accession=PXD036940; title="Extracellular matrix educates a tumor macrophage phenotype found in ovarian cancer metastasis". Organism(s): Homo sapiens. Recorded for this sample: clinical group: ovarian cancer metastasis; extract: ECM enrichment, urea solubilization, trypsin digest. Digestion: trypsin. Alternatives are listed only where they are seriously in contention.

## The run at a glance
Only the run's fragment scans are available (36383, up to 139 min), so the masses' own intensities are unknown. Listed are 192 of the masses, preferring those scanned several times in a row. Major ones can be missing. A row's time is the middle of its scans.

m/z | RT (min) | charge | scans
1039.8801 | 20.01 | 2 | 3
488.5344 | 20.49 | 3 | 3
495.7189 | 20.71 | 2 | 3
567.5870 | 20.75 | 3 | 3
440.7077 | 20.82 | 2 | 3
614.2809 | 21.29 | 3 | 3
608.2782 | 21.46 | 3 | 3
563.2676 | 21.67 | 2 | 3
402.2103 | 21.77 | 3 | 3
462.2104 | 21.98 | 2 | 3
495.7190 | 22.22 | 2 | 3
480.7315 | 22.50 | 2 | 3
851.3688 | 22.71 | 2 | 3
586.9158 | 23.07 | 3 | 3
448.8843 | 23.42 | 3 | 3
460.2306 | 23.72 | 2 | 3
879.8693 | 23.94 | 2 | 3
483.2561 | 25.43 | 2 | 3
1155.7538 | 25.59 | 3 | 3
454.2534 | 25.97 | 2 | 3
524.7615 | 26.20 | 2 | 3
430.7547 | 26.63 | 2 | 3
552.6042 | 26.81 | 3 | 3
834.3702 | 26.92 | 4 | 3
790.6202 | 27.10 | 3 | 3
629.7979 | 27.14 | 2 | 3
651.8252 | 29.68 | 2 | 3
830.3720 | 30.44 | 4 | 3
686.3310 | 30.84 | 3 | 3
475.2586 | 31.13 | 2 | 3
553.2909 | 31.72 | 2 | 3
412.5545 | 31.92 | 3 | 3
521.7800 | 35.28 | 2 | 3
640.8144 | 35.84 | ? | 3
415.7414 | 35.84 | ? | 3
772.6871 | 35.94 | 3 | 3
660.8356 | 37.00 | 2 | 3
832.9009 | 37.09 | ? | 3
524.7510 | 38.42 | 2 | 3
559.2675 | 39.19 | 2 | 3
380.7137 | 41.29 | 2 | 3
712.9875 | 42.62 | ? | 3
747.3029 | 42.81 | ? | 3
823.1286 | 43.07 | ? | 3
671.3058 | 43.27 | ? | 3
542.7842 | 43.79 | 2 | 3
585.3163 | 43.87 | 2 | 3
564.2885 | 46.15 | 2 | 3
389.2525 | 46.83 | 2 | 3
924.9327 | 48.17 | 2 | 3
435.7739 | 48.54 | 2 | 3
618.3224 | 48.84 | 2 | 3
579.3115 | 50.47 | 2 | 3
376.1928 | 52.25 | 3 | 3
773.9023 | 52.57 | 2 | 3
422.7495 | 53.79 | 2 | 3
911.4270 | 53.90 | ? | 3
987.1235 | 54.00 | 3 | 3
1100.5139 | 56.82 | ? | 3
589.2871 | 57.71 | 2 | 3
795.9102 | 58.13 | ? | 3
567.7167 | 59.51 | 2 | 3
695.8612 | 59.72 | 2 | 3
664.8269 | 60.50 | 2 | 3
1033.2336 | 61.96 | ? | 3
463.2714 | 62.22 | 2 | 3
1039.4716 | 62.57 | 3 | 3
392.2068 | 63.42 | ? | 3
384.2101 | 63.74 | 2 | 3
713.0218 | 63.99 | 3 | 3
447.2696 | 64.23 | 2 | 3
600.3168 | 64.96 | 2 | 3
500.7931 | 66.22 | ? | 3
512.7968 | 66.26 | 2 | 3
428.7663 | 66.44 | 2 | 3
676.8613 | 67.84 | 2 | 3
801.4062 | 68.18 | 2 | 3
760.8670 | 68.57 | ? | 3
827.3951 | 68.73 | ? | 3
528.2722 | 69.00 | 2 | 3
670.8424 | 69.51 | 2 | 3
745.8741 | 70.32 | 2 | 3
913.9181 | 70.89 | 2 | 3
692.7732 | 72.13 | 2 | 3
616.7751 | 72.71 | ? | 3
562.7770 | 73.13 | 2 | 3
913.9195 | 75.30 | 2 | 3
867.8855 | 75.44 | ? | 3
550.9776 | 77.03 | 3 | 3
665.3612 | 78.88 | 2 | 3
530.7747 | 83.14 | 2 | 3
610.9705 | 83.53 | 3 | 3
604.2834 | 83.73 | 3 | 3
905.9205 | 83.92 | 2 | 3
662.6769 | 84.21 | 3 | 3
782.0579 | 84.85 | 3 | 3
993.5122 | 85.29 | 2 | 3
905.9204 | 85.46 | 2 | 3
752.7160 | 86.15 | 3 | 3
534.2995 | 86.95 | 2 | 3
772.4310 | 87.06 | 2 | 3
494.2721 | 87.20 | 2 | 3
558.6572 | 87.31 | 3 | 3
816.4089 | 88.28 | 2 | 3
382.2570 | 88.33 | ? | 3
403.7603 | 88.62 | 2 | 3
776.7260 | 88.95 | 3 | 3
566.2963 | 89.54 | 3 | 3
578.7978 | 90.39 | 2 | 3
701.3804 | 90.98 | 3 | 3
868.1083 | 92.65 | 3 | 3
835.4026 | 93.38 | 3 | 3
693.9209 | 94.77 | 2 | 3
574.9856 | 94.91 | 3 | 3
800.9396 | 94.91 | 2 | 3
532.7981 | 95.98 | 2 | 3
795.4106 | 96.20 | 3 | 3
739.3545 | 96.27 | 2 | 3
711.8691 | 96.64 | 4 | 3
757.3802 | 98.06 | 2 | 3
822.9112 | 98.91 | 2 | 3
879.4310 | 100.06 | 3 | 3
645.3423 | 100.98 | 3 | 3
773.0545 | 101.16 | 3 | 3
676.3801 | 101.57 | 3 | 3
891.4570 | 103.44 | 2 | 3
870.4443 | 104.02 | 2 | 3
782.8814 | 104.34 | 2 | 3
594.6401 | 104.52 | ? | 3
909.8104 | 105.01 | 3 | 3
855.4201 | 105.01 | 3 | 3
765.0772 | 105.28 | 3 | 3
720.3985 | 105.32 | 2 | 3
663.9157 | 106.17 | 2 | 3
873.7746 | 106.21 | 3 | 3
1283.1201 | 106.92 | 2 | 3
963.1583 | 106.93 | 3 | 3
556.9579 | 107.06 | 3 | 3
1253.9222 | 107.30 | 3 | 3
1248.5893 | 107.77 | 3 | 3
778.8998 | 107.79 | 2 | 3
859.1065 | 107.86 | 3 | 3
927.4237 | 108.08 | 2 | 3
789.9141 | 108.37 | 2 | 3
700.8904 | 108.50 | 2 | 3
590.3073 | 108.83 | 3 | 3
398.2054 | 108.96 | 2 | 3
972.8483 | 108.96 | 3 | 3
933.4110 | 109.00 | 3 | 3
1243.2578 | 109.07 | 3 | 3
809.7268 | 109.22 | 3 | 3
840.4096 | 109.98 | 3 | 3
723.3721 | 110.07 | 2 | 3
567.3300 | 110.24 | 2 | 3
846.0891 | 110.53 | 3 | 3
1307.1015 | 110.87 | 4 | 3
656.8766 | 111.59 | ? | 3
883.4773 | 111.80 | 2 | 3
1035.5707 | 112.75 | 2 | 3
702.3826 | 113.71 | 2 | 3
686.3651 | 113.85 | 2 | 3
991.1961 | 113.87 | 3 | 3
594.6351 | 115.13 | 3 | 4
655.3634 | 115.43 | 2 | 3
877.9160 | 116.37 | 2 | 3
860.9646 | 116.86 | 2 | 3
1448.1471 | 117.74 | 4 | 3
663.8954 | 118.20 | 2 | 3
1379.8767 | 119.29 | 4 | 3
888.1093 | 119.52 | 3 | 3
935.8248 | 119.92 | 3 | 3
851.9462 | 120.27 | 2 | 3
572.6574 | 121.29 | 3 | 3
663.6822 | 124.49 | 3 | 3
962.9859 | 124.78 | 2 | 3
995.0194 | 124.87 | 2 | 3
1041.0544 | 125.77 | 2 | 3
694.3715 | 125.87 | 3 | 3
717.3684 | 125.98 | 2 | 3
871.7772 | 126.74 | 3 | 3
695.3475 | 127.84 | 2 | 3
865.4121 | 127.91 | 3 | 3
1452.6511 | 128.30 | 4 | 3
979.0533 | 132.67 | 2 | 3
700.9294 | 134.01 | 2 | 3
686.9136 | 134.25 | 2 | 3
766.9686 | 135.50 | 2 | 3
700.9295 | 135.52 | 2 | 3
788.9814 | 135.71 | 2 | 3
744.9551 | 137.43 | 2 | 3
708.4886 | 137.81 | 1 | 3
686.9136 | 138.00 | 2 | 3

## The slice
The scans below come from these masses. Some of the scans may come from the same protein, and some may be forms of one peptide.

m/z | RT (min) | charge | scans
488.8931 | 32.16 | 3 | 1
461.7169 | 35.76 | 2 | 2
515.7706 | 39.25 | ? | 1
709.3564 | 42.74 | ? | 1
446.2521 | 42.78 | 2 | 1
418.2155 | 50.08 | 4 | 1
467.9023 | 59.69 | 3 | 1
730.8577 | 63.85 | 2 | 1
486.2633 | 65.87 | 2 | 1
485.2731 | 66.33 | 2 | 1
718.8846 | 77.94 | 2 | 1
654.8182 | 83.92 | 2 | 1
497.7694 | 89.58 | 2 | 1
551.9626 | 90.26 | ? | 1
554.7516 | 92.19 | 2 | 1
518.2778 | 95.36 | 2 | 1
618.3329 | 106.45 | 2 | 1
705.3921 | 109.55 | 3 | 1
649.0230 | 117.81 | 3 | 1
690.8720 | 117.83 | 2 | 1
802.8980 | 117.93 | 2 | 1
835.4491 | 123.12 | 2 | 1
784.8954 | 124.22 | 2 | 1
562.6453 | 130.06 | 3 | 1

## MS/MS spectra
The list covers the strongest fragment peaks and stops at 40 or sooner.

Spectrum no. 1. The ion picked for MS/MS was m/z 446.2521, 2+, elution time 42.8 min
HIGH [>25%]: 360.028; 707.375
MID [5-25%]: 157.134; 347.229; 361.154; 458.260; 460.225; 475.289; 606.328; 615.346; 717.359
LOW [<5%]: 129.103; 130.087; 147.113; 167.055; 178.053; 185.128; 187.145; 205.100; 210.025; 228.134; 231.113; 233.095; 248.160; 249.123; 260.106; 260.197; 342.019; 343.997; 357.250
Leading candidate: AITMQVTK
Probability: 99%
Source protein: ATP-dependent DNA helicase Q1 (RECQL, P46063)
Assigned peaks:
| m/z | ion |
|---|---|
| 129.10 | y1-H2O |
| 130.09 | y1-NH3 |
| 147.11 | y1 |
| 157.13 | a2 |
| 185.13 | b2 |
| 205.10 | TM-CO internal |
| 228.13 | QV internal |
| 233.10 | TM internal |
| 248.16 | y2 |
| 260.11 | MQ internal |
| 347.23 | y3 |
| 361.15 | TMQ internal |
| 458.26 | y4-NH3 |
| 460.23 | TMQV internal |
| 475.29 | y4 |
| 606.33 | y5 |
| 707.38 | y6 |

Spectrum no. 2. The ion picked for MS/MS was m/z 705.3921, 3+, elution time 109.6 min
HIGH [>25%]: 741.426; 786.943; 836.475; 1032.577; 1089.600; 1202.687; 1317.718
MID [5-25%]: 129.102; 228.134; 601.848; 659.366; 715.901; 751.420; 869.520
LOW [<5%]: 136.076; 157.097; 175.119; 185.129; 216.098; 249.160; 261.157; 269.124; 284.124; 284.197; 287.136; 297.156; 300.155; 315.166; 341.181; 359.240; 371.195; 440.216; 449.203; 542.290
Leading candidate: (+43.01)-IASQVAALDLGYKPGVEAIR
Probability: 85%
Source protein: NADH-ubiquinone oxidoreductase 75 kDa subunit, mitochondrial (NDUFS1, P28331)
Assigned peaks:
| m/z | ion |
|---|---|
| 129.10 | a1 |
| 136.08 | immonium Y |
| 157.10 | b1 |
| 175.12 | y1 |
| 185.13 | AL internal |
| 216.10 | SQ internal |
| 228.13 | b2 |
| 269.12 | ASQ-H2O internal |
| 287.14 | ASQ internal |
| 297.16 | b3-H2O |
| 300.16 | ALD internal |
| 315.17 | b3 |
| 359.24 | y3 |
| 371.20 | AALD internal |
| 449.20 | DLGY internal |
| 542.29 | b5 |
| 601.85 | y11++ |
| 659.37 | y12++ |
| 715.90 | y13++ |
| 741.43 | y7 |
| 751.42 | y14++ |
| 786.94 | y15++ |
| 836.48 | y16++ |
| 869.52 | y8 |
| 1032.58 | y9 |
| 1089.60 | y10 |
| 1202.69 | y11 |
| 1317.72 | y12 |

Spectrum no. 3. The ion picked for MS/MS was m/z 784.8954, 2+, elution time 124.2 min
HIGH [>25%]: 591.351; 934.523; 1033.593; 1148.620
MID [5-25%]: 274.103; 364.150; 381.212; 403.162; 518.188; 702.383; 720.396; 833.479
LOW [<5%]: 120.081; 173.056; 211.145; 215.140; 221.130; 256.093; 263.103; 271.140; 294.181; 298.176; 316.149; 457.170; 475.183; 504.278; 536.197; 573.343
Leading candidate: (+43.01)-ETFDVTLEPLSFK
Probability: 85%
Source protein: Coagulation factor XIII A chain (F13A1, P00488)
Assigned peaks:
| m/z | ion |
|---|---|
| 120.08 | immonium F |
| 173.06 | b1 |
| 211.15 | PL internal |
| 215.14 | TL internal |
| 256.09 | b2-H2O |
| 263.10 | FD internal |
| 274.10 | b2 |
| 294.18 | y2 |
| 298.18 | PLS internal |
| 316.15 | DVT internal |
| 364.15 | TFD internal |
| 381.21 | y3 |
| 403.16 | b3-H2O |
| 518.19 | b4-H2O |
| 536.20 | b4 |
| 573.34 | y5-H2O |
| 591.35 | y5 |
| 702.38 | y6-H2O |
| 720.40 | y6 |
| 833.48 | y7 |
| 934.52 | y8 |
| 1033.59 | y9 |
| 1148.62 | y10 |

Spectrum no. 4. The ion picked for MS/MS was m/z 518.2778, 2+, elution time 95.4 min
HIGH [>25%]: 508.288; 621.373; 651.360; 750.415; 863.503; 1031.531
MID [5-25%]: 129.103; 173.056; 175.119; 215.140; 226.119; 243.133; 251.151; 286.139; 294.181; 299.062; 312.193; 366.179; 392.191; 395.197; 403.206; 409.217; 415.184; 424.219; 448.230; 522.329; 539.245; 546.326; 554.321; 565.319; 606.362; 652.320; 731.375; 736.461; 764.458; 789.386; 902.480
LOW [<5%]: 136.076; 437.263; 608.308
Leading candidate: (+43.01)-ELELVYAR
Probability: 90%
Source protein: Major vault protein (MVP, Q14764)
Assigned peaks:
| m/z | ion |
|---|---|
| 136.08 | immonium Y |
| 173.06 | b1 |
| 175.12 | y1 |
| 215.14 | LE-CO internal |
| 243.13 | LE internal |
| 286.14 | b2 |
| 392.19 | y3-NH3 |
| 409.22 | y3 |
| 415.18 | b3 |
| 508.29 | y4 |
| 621.37 | y5 |
| 750.42 | y6 |
| 863.50 | y7 |

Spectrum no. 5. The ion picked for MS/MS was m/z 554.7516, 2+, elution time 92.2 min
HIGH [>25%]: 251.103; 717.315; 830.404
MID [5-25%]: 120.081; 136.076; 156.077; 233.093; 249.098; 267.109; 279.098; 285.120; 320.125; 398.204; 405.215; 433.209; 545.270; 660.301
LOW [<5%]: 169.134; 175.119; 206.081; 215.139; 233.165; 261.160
Leading candidate: DYLGDFIEH
Probability: 99%
Source protein: Transcriptional activator protein Pur-alpha (PURA, Q00577)
Assigned peaks:
| m/z | ion |
|---|---|
| 120.08 | immonium F |
| 136.08 | immonium Y |
| 156.08 | y1 |
| 233.17 | FI-CO internal |
| 251.10 | a2 |
| 261.16 | FI internal |
| 267.11 | y2-H2O |
| 279.10 | b2 |
| 285.12 | y2 |
| 320.13 | GDF internal |
| 398.20 | y3 |
| 433.21 | LGDF internal |
| 545.27 | y4 |
| 660.30 | y5 |
| 717.32 | y6 |
| 830.40 | y7 |

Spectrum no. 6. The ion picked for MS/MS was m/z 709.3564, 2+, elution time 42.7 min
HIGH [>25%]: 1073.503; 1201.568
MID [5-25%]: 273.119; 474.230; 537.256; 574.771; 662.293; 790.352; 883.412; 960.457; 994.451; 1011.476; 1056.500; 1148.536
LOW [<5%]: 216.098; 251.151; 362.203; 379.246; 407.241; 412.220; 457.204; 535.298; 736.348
Leading candidate: GVLHQFSGTETNK
Probability: 90%
Source protein: Adenylate kinase 4, mitochondrial (AK4, P27144)
Assigned peaks:
| m/z | ion |
|---|---|
| 362.20 | y3 |
| 379.25 | a4 |
| 407.24 | b4 |
| 535.30 | b5 |
| 574.77 | y10++ |
| 736.35 | y7 |
| 883.41 | y8 |
| 994.45 | y9-NH3 |
| 1011.48 | y9 |
| 1148.54 | y10 |

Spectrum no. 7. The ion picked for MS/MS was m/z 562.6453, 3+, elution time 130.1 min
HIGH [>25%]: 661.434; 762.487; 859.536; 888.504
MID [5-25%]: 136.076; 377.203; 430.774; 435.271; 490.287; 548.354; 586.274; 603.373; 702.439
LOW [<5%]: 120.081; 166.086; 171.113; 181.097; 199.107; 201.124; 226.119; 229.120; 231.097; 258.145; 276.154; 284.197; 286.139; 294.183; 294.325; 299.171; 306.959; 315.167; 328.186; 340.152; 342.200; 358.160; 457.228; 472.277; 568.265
Leading candidate: EEVLDLVDAVILTEK
Probability: 99%
Source protein: Major vault protein (MVP, Q14764)
Assigned peaks:
| m/z | ion |
|---|---|
| 231.10 | a2 |
| 258.15 | y2-H2O |
| 276.15 | y2 |
| 284.20 | AVI internal |
| 286.14 | VDA internal |
| 328.19 | VLD internal |
| 340.15 | b3-H2O |
| 342.20 | EVL internal |
| 358.16 | b3 |
| 377.20 | y3 |
| 457.23 | EVLD internal |
| 472.28 | y4-H2O |
| 490.29 | y4 |
| 568.27 | b5-H2O |
| 586.27 | b5 |
| 603.37 | y5 |
| 702.44 | y6 |
| 888.50 | y8 |

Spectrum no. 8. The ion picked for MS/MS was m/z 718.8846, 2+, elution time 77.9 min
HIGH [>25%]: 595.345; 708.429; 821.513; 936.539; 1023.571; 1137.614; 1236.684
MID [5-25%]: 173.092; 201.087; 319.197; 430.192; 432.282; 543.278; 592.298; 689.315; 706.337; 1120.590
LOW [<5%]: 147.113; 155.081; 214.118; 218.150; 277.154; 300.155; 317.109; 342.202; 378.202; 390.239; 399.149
Leading candidate: AEVNSDLIYITAK
Probability: 99%
Source protein: Coagulation factor XIII A chain (F13A1, P00488)
Assigned peaks:
| m/z | ion |
|---|---|
| 147.11 | y1 |
| 173.09 | a2 |
| 201.09 | b2 |
| 214.12 | VN internal |
| 218.15 | y2 |
| 277.15 | IY internal |
| 300.16 | b3 |
| 317.11 | NSD internal |
| 319.20 | y3 |
| 342.20 | DLI internal |
| 378.20 | YIT internal |
| 390.24 | LIY internal |
| 430.19 | EVNS internal |
| 432.28 | y4 |
| 595.35 | y5 |
| 708.43 | y6 |
| 821.51 | y7 |
| 936.54 | y8 |
| 1023.57 | y9 |
| 1120.59 | y10-NH3 |
| 1137.61 | y10 |
| 1236.68 | y11 |

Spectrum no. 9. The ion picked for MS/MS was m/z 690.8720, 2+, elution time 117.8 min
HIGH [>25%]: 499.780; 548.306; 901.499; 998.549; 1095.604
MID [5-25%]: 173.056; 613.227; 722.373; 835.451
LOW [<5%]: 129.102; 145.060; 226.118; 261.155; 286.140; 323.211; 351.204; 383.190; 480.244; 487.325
Leading candidate: (+43.01)-ELPPGVEELLNK
Probability: 90%
Source protein: Major vault protein (MVP, Q14764)
Assigned peaks:
| m/z | ion |
|---|---|
| 129.10 | y1-H2O |
| 145.06 | a1 |
| 173.06 | b1 |
| 261.16 | y2 |
| 286.14 | b2 |
| 351.20 | PPGV internal |
| 383.19 | b3 |
| 480.24 | b4 |
| 487.33 | y4 |
| 499.78 | y9++ |
| 548.31 | y10++ |
| 901.50 | y8 |
| 998.55 | y9 |
| 1095.60 | y10 |

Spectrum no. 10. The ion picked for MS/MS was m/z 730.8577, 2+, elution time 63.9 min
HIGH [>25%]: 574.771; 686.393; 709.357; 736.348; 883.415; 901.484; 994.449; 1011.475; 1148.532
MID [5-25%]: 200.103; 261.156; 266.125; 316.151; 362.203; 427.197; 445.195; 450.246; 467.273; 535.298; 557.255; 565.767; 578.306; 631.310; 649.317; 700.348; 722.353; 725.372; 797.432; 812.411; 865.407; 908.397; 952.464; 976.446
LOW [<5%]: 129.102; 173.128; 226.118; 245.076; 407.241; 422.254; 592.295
Compared with scan 6, this peptide measures about 43.00 Da heavier. Recurring here: scan 6's y3, y7, y8, y9, y10 and y10++. Shifted by that mass: scan 6's b4 to 450.25, b5 to 578.31.
Leading candidate: (+43.01)-GVLHQFSGTETNK
Probability: 70%
Source protein: Adenylate kinase 4, mitochondrial (AK4, P27144), if the peptide is right
Assigned peaks:
| m/z | ion |
|---|---|
| 129.10 | y1-H2O |
| 200.10 | b2 |
| 261.16 | y2 |
| 266.13 | HQ internal |
| 362.20 | y3 |
| 422.25 | a4 |
| 450.25 | b4 |
| 565.77 | y10-H2O++ |
| 574.77 | y10++ |
| 578.31 | b5 |
| 592.30 | y5 |
| 631.31 | y11++ |
| 649.32 | y6 |
| 722.35 | parent-NH3++ |
| 725.37 | b6 |
| 736.35 | y7 |
| 812.41 | b7 |
| 865.41 | y8-H2O |
| 883.42 | y8 |
| 952.46 | b9-H2O |
| 994.45 | y9-NH3 |
| 1011.48 | y9 |
| 1148.53 | y10 |

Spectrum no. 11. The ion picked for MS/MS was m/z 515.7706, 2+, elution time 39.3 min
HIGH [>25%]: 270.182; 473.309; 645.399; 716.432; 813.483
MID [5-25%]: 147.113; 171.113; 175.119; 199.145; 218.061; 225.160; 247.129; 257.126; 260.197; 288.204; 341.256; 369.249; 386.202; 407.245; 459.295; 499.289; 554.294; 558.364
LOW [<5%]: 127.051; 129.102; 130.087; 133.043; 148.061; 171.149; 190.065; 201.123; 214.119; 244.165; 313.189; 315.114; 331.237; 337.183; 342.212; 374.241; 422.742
Leading candidate: C(+57.02)GPASVQAIK
Probability: 99%
Source protein: Coagulation factor XIII A chain (F13A1, P00488)
Assigned peaks:
| m/z | ion |
|---|---|
| 129.10 | y1-H2O |
| 130.09 | y1-NH3 |
| 133.04 | a1 |
| 147.11 | y1 |
| 190.07 | a2 |
| 218.06 | b2 |
| 260.20 | y2 |
| 313.19 | QAI internal |
| 315.11 | b3 |
| 331.24 | y3 |
| 407.25 | y8++ |
| 459.30 | y4 |
| 554.29 | PASVQA internal |
| 558.36 | y5 |
| 645.40 | y6 |
| 716.43 | y7 |
| 813.48 | y8 |

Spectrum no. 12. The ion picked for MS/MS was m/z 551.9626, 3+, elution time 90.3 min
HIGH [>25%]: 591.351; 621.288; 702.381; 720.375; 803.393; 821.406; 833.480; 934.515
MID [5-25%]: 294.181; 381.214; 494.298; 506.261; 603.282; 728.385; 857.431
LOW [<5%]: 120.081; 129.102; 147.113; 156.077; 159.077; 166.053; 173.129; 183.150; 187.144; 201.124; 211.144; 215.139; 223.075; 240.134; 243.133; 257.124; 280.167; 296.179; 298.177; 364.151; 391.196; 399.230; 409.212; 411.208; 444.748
Against scan 3, the neutral mass is about 85.09 Da heavier. Recurring here: that scan's y2, y3, y5 and y7. Moved by the same mass: that scan's b4 to 621.29 (b5 here).
Leading candidate: KETFDVTLEPLSFK
Probability: 99%
Source protein: Coagulation factor XIII A chain (F13A1, P00488)
Assigned peaks:
| m/z | ion |
|---|---|
| 120.08 | immonium F |
| 129.10 | y1-H2O |
| 147.11 | y1 |
| 173.13 | VT-CO internal |
| 183.15 | PL-CO internal |
| 187.14 | TL-CO internal |
| 201.12 | VT internal |
| 211.14 | PL internal |
| 215.14 | TL internal |
| 240.13 | b2-H2O |
| 243.13 | LE internal |
| 280.17 | PLS-H2O internal |
| 294.18 | y2 |
| 296.18 | y5++ |
| 298.18 | PLS internal |
| 364.15 | TFD internal |
| 381.21 | y3 |
| 411.21 | b7++ |
| 494.30 | y4 |
| 506.26 | b4 |
| 591.35 | y5 |
| 603.28 | b5-H2O |
| 621.29 | b5 |
| 702.38 | y6-H2O |
| 803.39 | b7-H2O |
| 821.41 | b7 |
| 833.48 | y7 |

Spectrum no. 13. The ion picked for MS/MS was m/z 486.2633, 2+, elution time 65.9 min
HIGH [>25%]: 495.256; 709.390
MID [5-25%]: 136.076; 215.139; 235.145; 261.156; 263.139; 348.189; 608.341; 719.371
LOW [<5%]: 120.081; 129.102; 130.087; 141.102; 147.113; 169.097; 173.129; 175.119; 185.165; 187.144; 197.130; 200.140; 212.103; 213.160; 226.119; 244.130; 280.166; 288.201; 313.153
Leading candidate: VYTLFSNK
Probability: 99%
Source protein: Adenylate kinase 4, mitochondrial (AK4, P27144)
Assigned peaks:
| m/z | ion |
|---|---|
| 120.08 | immonium F |
| 129.10 | y1-H2O |
| 130.09 | y1-NH3 |
| 136.08 | immonium Y |
| 147.11 | y1 |
| 187.14 | TL-CO internal |
| 197.13 | TL-H2O internal |
| 215.14 | TL internal |
| 235.15 | a2 |
| 244.13 | y2-NH3 |
| 261.16 | y2 |
| 263.14 | b2 |
| 348.19 | y3 |
| 495.26 | y4 |
| 608.34 | y5 |
| 709.39 | y6 |

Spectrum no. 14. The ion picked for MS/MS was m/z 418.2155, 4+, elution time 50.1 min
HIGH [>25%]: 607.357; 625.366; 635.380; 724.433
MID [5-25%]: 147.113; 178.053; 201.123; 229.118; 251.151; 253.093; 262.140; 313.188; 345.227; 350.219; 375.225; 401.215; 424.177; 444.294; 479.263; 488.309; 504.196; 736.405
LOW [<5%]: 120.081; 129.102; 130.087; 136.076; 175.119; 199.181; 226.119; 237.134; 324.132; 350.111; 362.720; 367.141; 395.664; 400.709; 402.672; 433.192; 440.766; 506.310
Leading candidate: (+43.01)-ADHHATNGVVHLIDK
Probability: 85%
Source protein: Transforming growth factor-beta-induced protein ig-h3 (TGFBI, Q15582)
Assigned peaks:
| m/z | ion |
|---|---|
| 129.10 | y1-H2O |
| 130.09 | y1-NH3 |
| 147.11 | y1 |
| 201.12 | ID-CO internal |
| 229.12 | ID internal |
| 237.13 | VH internal |
| 251.15 | HL internal |
| 253.09 | DH internal |
| 262.14 | y2 |
| 313.19 | y5++ |
| 350.22 | VHL internal |
| 362.72 | y6++ |
| 367.14 | b3 |
| 375.23 | y3 |
| 395.66 | b7++ |
| 424.18 | b8++ |
| 440.77 | y8++ |
| 479.26 | HLID internal |
| 488.31 | y4 |
| 504.20 | b4 |
| 607.36 | y5-H2O |
| 625.37 | y5 |
| 724.43 | y6 |

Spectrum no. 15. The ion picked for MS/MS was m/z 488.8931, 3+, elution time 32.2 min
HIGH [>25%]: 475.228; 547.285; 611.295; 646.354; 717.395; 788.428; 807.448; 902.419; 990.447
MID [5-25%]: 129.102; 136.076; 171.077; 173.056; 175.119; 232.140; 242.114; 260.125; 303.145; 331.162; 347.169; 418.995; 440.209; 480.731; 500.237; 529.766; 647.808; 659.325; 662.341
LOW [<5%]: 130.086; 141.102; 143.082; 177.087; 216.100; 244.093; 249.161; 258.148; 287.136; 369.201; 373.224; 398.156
Leading candidate: DGAYRPVC(+57.02)AQDGR
Probability: 99%
Source protein: Agrin (AGRN, O00468)
Assigned peaks:
| m/z | ion |
|---|---|
| 136.08 | immonium Y |
| 173.06 | b2 |
| 175.12 | y1 |
| 216.10 | a3 |
| 232.14 | y2 |
| 244.09 | b3 |
| 347.17 | y3 |
| 475.23 | y4 |
| 529.77 | y9++ |
| 611.30 | y10++ |
| 902.42 | y8 |
| 990.45 | b9 |

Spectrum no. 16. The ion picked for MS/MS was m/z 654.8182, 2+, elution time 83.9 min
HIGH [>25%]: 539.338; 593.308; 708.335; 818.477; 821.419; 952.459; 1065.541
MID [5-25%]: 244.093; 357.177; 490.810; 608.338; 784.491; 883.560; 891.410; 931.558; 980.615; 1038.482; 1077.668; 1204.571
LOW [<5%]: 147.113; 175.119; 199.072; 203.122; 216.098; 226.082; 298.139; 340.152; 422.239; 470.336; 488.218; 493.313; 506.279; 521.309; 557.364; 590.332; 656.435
Leading candidate: NELMLN(+0.98)SSLMR
Probability: 99%
Source protein: Agrin (AGRN, O00468)
Assigned peaks:
| m/z | ion |
|---|---|
| 175.12 | y1 |
| 216.10 | a2 |
| 226.08 | b2-H2O |
| 244.09 | b2 |
| 340.15 | b3-NH3 |
| 357.18 | b3 |
| 488.22 | b4 |
| 506.28 | y4 |
| 593.31 | y5 |
| 708.34 | y6 |
| 821.42 | y7 |
| 952.46 | y8 |
| 1065.54 | y9 |

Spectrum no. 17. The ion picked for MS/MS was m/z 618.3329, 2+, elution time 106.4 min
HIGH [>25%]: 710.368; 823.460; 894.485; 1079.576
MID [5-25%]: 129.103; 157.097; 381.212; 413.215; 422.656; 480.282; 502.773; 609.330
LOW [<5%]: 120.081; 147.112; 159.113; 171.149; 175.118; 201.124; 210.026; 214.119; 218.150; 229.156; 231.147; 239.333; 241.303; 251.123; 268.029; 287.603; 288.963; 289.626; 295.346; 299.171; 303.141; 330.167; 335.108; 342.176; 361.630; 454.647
Leading candidate: (+43.01)-LGQALTEVYAK
Probability: 85%
Source protein: Vigilin (HDLBP, Q00341)
Assigned peaks:
| m/z | ion |
|---|---|
| 129.10 | a1 |
| 147.11 | y1 |
| 157.10 | b1 |
| 201.12 | y2-NH3 |
| 214.12 | b2 |
| 218.15 | y2 |
| 330.17 | TEV internal |
| 342.18 | b3 |
| 381.21 | y3 |
| 413.22 | b4 |
| 480.28 | y4 |
| 502.77 | y9-H2O++ |
| 609.33 | y5 |
| 710.37 | y6 |
| 823.46 | y7 |
| 894.49 | y8 |
| 1079.58 | y10 |

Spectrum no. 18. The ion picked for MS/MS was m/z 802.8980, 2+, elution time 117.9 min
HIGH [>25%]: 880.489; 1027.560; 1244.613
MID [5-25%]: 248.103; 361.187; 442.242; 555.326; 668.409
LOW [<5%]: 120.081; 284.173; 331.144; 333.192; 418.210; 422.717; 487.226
Leading candidate: (+43.01)-GFLGC(+57.02)FPDIIGTHK
Probability: 90%
Source protein: Sorting nexin-9 (SNX9, Q9Y5X1)
Assigned peaks:
| m/z | ion |
|---|---|
| 120.08 | immonium F |
| 248.10 | b2 |
| 284.17 | y2 |
| 331.14 | LGC(+57.02) internal |
| 333.19 | a3 |
| 361.19 | b3 |
| 418.21 | b4 |
| 442.24 | y4 |
| 555.33 | y5 |
| 668.41 | y6 |
| 880.49 | y8 |
| 1027.56 | y9 |
| 1244.61 | y11 |

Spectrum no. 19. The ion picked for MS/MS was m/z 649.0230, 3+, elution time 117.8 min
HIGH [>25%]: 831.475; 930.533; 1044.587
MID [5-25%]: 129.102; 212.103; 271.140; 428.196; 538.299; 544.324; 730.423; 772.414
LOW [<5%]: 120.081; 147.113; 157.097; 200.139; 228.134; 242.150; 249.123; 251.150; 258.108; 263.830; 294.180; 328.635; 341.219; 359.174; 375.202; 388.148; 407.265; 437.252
Leading candidate: GVNLQEFLNVTSVHLFK
Probability: 99%
Source protein: Coagulation factor XIII A chain (F13A1, P00488)
Assigned peaks:
| m/z | ion |
|---|---|
| 120.08 | immonium F |
| 129.10 | a2 |
| 147.11 | y1 |
| 157.10 | b2 |
| 200.14 | NL-CO internal |
| 228.13 | NL internal |
| 242.15 | LQ internal |
| 251.15 | HL internal |
| 258.11 | QE internal |
| 271.14 | b3 |
| 294.18 | y2 |
| 375.20 | FLN internal |
| 407.27 | y3 |
| 437.25 | SVHL internal |
| 544.32 | y4 |
| 730.42 | y6 |
| 772.41 | y13-H2O++ |
| 831.48 | y7 |
| 930.53 | y8 |
| 1044.59 | y9 |

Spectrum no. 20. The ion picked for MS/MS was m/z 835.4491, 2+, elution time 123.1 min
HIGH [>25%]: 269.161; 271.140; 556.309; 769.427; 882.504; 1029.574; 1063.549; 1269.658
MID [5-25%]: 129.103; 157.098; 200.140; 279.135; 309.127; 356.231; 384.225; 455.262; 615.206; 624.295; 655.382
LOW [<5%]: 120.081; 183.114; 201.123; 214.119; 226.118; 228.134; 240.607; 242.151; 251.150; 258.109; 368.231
Compared with scan 19, this peptide measures about 275.16 Da lighter. The peaks in common include scan 19's b2 and b3. Shifted by that mass: scan 19's y4 to 269.16 (y2 here), y6 to 455.26 (y4 here), y7 to 556.31 (y5 here), y8 to 655.38 (y6 here), y9 to 769.43 (y7 here).
Leading candidate: GVNLQEFLNVTSVHL
Probability: 99%
Source protein: Coagulation factor XIII A chain (F13A1, P00488)
Assigned peaks:
| m/z | ion |
|---|---|
| 120.08 | immonium F |
| 129.10 | a2 |
| 157.10 | b2 |
| 183.11 | VT-H2O internal |
| 200.14 | NL-CO internal |
| 201.12 | VT internal |
| 214.12 | VN internal |
| 228.13 | NL internal |
| 242.15 | LQ internal |
| 251.15 | y2-H2O |
| 258.11 | QE internal |
| 269.16 | y2 |
| 271.14 | b3 |
| 356.23 | a4 |
| 368.23 | y3 |
| 384.23 | b4 |
| 455.26 | y4 |
| 556.31 | y5 |
| 624.30 | b6-NH3 |
| 655.38 | y6 |
| 769.43 | y7 |
| 882.50 | y8 |
| 1029.57 | y9 |
| 1269.66 | y11-NH3 |

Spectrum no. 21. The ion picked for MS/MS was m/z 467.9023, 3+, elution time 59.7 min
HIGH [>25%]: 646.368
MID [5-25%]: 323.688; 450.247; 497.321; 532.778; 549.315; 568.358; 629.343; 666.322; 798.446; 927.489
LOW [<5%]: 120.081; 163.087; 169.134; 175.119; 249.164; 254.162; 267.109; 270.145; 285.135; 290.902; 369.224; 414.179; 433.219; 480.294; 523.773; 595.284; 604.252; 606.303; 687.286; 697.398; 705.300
Leading candidate: (+43.01)-FFHETEAPRPK
Probability: 85%
Source protein: NADH dehydrogenase [ubiquinone] 1 alpha subcomplex subunit 6 (NDUFA6, P56556)
Assigned peaks:
| m/z | ion |
|---|---|
| 120.08 | immonium F |
| 163.09 | a1 |
| 249.16 | y4++ |
| 414.18 | FHE internal |
| 480.29 | y4-NH3 |
| 497.32 | y4 |
| 523.77 | y9-H2O++ |
| 532.78 | y9++ |
| 568.36 | y5 |
| 604.25 | b4 |
| 687.29 | b5-H2O |
| 697.40 | y6 |
| 705.30 | b5 |
| 798.45 | y7 |
| 927.49 | y8 |

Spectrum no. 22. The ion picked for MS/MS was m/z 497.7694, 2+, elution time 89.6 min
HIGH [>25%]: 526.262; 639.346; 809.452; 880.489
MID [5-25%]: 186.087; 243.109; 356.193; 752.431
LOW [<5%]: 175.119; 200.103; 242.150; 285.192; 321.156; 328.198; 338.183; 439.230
Leading candidate: (+43.01)-AAGLLSTYR
Probability: 85%
Source protein: Collagen alpha-1(XV) chain (COL15A1, P39059)
Assigned peaks:
| m/z | ion |
|---|---|
| 175.12 | y1 |
| 186.09 | b2 |
| 242.15 | AGL internal |
| 243.11 | b3 |
| 321.16 | y2-NH3 |
| 328.20 | a4 |
| 338.18 | y2 |
| 356.19 | b4 |
| 439.23 | y3 |
| 526.26 | y4 |
| 639.35 | y5 |
| 752.43 | y6 |
| 809.45 | y7 |
| 880.49 | y8 |

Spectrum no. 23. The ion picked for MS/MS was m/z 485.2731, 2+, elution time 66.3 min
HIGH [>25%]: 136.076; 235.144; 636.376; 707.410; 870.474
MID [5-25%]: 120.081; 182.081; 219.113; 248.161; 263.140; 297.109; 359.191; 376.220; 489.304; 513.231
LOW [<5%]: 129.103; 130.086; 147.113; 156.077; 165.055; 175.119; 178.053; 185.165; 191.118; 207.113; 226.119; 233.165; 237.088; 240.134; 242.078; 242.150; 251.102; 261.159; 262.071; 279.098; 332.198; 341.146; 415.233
Leading candidate: VYAFLQTK
Probability: 99%
Source protein: GTP:AMP phosphotransferase AK3, mitochondrial (AK3, Q9UIJ7)
Assigned peaks:
| m/z | ion |
|---|---|
| 120.08 | immonium F |
| 129.10 | y1-H2O |
| 130.09 | y1-NH3 |
| 136.08 | immonium Y |
| 147.11 | y1 |
| 191.12 | AF-CO internal |
| 219.11 | AF internal |
| 233.17 | FL-CO internal |
| 235.14 | a2 |
| 242.15 | LQ internal |
| 248.16 | y2 |
| 261.16 | FL internal |
| 263.14 | b2 |
| 332.20 | AFL internal |
| 359.19 | y3-NH3 |
| 376.22 | y3 |
| 489.30 | y4 |
| 636.38 | y5 |
| 707.41 | y6 |
| 870.47 | y7 |

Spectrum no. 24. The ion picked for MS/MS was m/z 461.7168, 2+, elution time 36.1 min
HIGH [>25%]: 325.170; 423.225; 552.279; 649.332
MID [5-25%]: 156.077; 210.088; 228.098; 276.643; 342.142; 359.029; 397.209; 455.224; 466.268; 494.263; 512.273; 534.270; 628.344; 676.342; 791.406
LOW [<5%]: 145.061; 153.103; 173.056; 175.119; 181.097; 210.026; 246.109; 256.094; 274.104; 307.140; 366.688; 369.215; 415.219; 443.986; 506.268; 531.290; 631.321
Leading candidate: DGTPPIDAH
Probability: 99%
Source protein: Transforming growth factor-beta-induced protein ig-h3 (TGFBI, Q15582)
Assigned peaks:
| m/z | ion |
|---|---|
| 145.06 | a2 |
| 156.08 | y1 |
| 173.06 | b2 |
| 246.11 | a3 |
| 256.09 | b3-H2O |
| 274.10 | b3 |
| 276.64 | y5++ |
| 325.17 | y6++ |
| 342.14 | y3 |
| 366.69 | y7-H2O++ |
| 397.21 | PIDA internal |
| 423.23 | PPID internal |
| 455.22 | y4 |
| 494.26 | PPIDA internal |
| 534.27 | y5-H2O |
| 552.28 | y5 |
| 631.32 | y6-H2O |
| 649.33 | y6 |

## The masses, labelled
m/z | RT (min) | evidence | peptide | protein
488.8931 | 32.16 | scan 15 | DGAYRPVC(+57.02)AQDGR | AGRN
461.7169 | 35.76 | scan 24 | DGTPPIDAH | TGFBI
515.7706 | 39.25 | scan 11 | C(+57.02)GPASVQAIK | F13A1
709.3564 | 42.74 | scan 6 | GVLHQFSGTETNK | AK4
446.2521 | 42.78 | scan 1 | AITMQVTK | RECQL
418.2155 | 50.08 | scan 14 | (+43.01)-ADHHATNGVVHLIDK | TGFBI
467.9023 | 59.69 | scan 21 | (+43.01)-FFHETEAPRPK | NDUFA6
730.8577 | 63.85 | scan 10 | (+43.01)-GVLHQFSGTETNK (uncertain) | AK4, if the peptide is right
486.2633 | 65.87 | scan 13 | VYTLFSNK | AK4
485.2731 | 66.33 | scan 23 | VYAFLQTK | AK3
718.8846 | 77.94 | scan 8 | AEVNSDLIYITAK | F13A1
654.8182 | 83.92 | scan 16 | NELMLN(+0.98)SSLMR | AGRN
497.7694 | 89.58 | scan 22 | (+43.01)-AAGLLSTYR | COL15A1
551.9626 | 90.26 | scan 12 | KETFDVTLEPLSFK | F13A1
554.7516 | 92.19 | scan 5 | DYLGDFIEH | PURA
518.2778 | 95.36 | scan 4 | (+43.01)-ELELVYAR | MVP
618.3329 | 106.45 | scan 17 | (+43.01)-LGQALTEVYAK | HDLBP
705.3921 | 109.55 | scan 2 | (+43.01)-IASQVAALDLGYKPGVEAIR | NDUFS1
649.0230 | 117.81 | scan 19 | GVNLQEFLNVTSVHLFK | F13A1
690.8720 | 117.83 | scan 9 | (+43.01)-ELPPGVEELLNK | MVP
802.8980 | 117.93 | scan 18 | (+43.01)-GFLGC(+57.02)FPDIIGTHK | SNX9
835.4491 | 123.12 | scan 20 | GVNLQEFLNVTSVHL | F13A1
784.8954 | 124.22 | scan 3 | (+43.01)-ETFDVTLEPLSFK | F13A1
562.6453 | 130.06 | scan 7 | EEVLDLVDAVILTEK | MVP

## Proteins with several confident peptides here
- Scans 3, 8, 11, 12, 19 and 20: 6 peptides of Coagulation factor XIII A chain (F13A1, P00488). These scans cover residues 39-55, 410-419, 434-446 and 571-584 of its 732 residues.
- Scans 4, 7 and 9: 3 peptides of Major vault protein (MVP, Q14764). These scans cover residues 210-224, 418-429 and 767-774 of its 893 residues.
- Scans 6 and 13: 2 peptides of Adenylate kinase 4, mitochondrial (AK4, P27144). These scans cover residues 189-201 and 206-213 of its 223 residues. Scan 10 may belong here too.
- Scans 14 and 24: 2 peptides of Transforming growth factor-beta-induced protein ig-h3 (TGFBI, Q15582). These scans cover residues 220-234 and 422-430 of its 683 residues.
- Scans 15 and 16: 2 peptides of Agrin (AGRN, O00468). These scans cover residues 130-140 and 422-434 of its 2068 residues.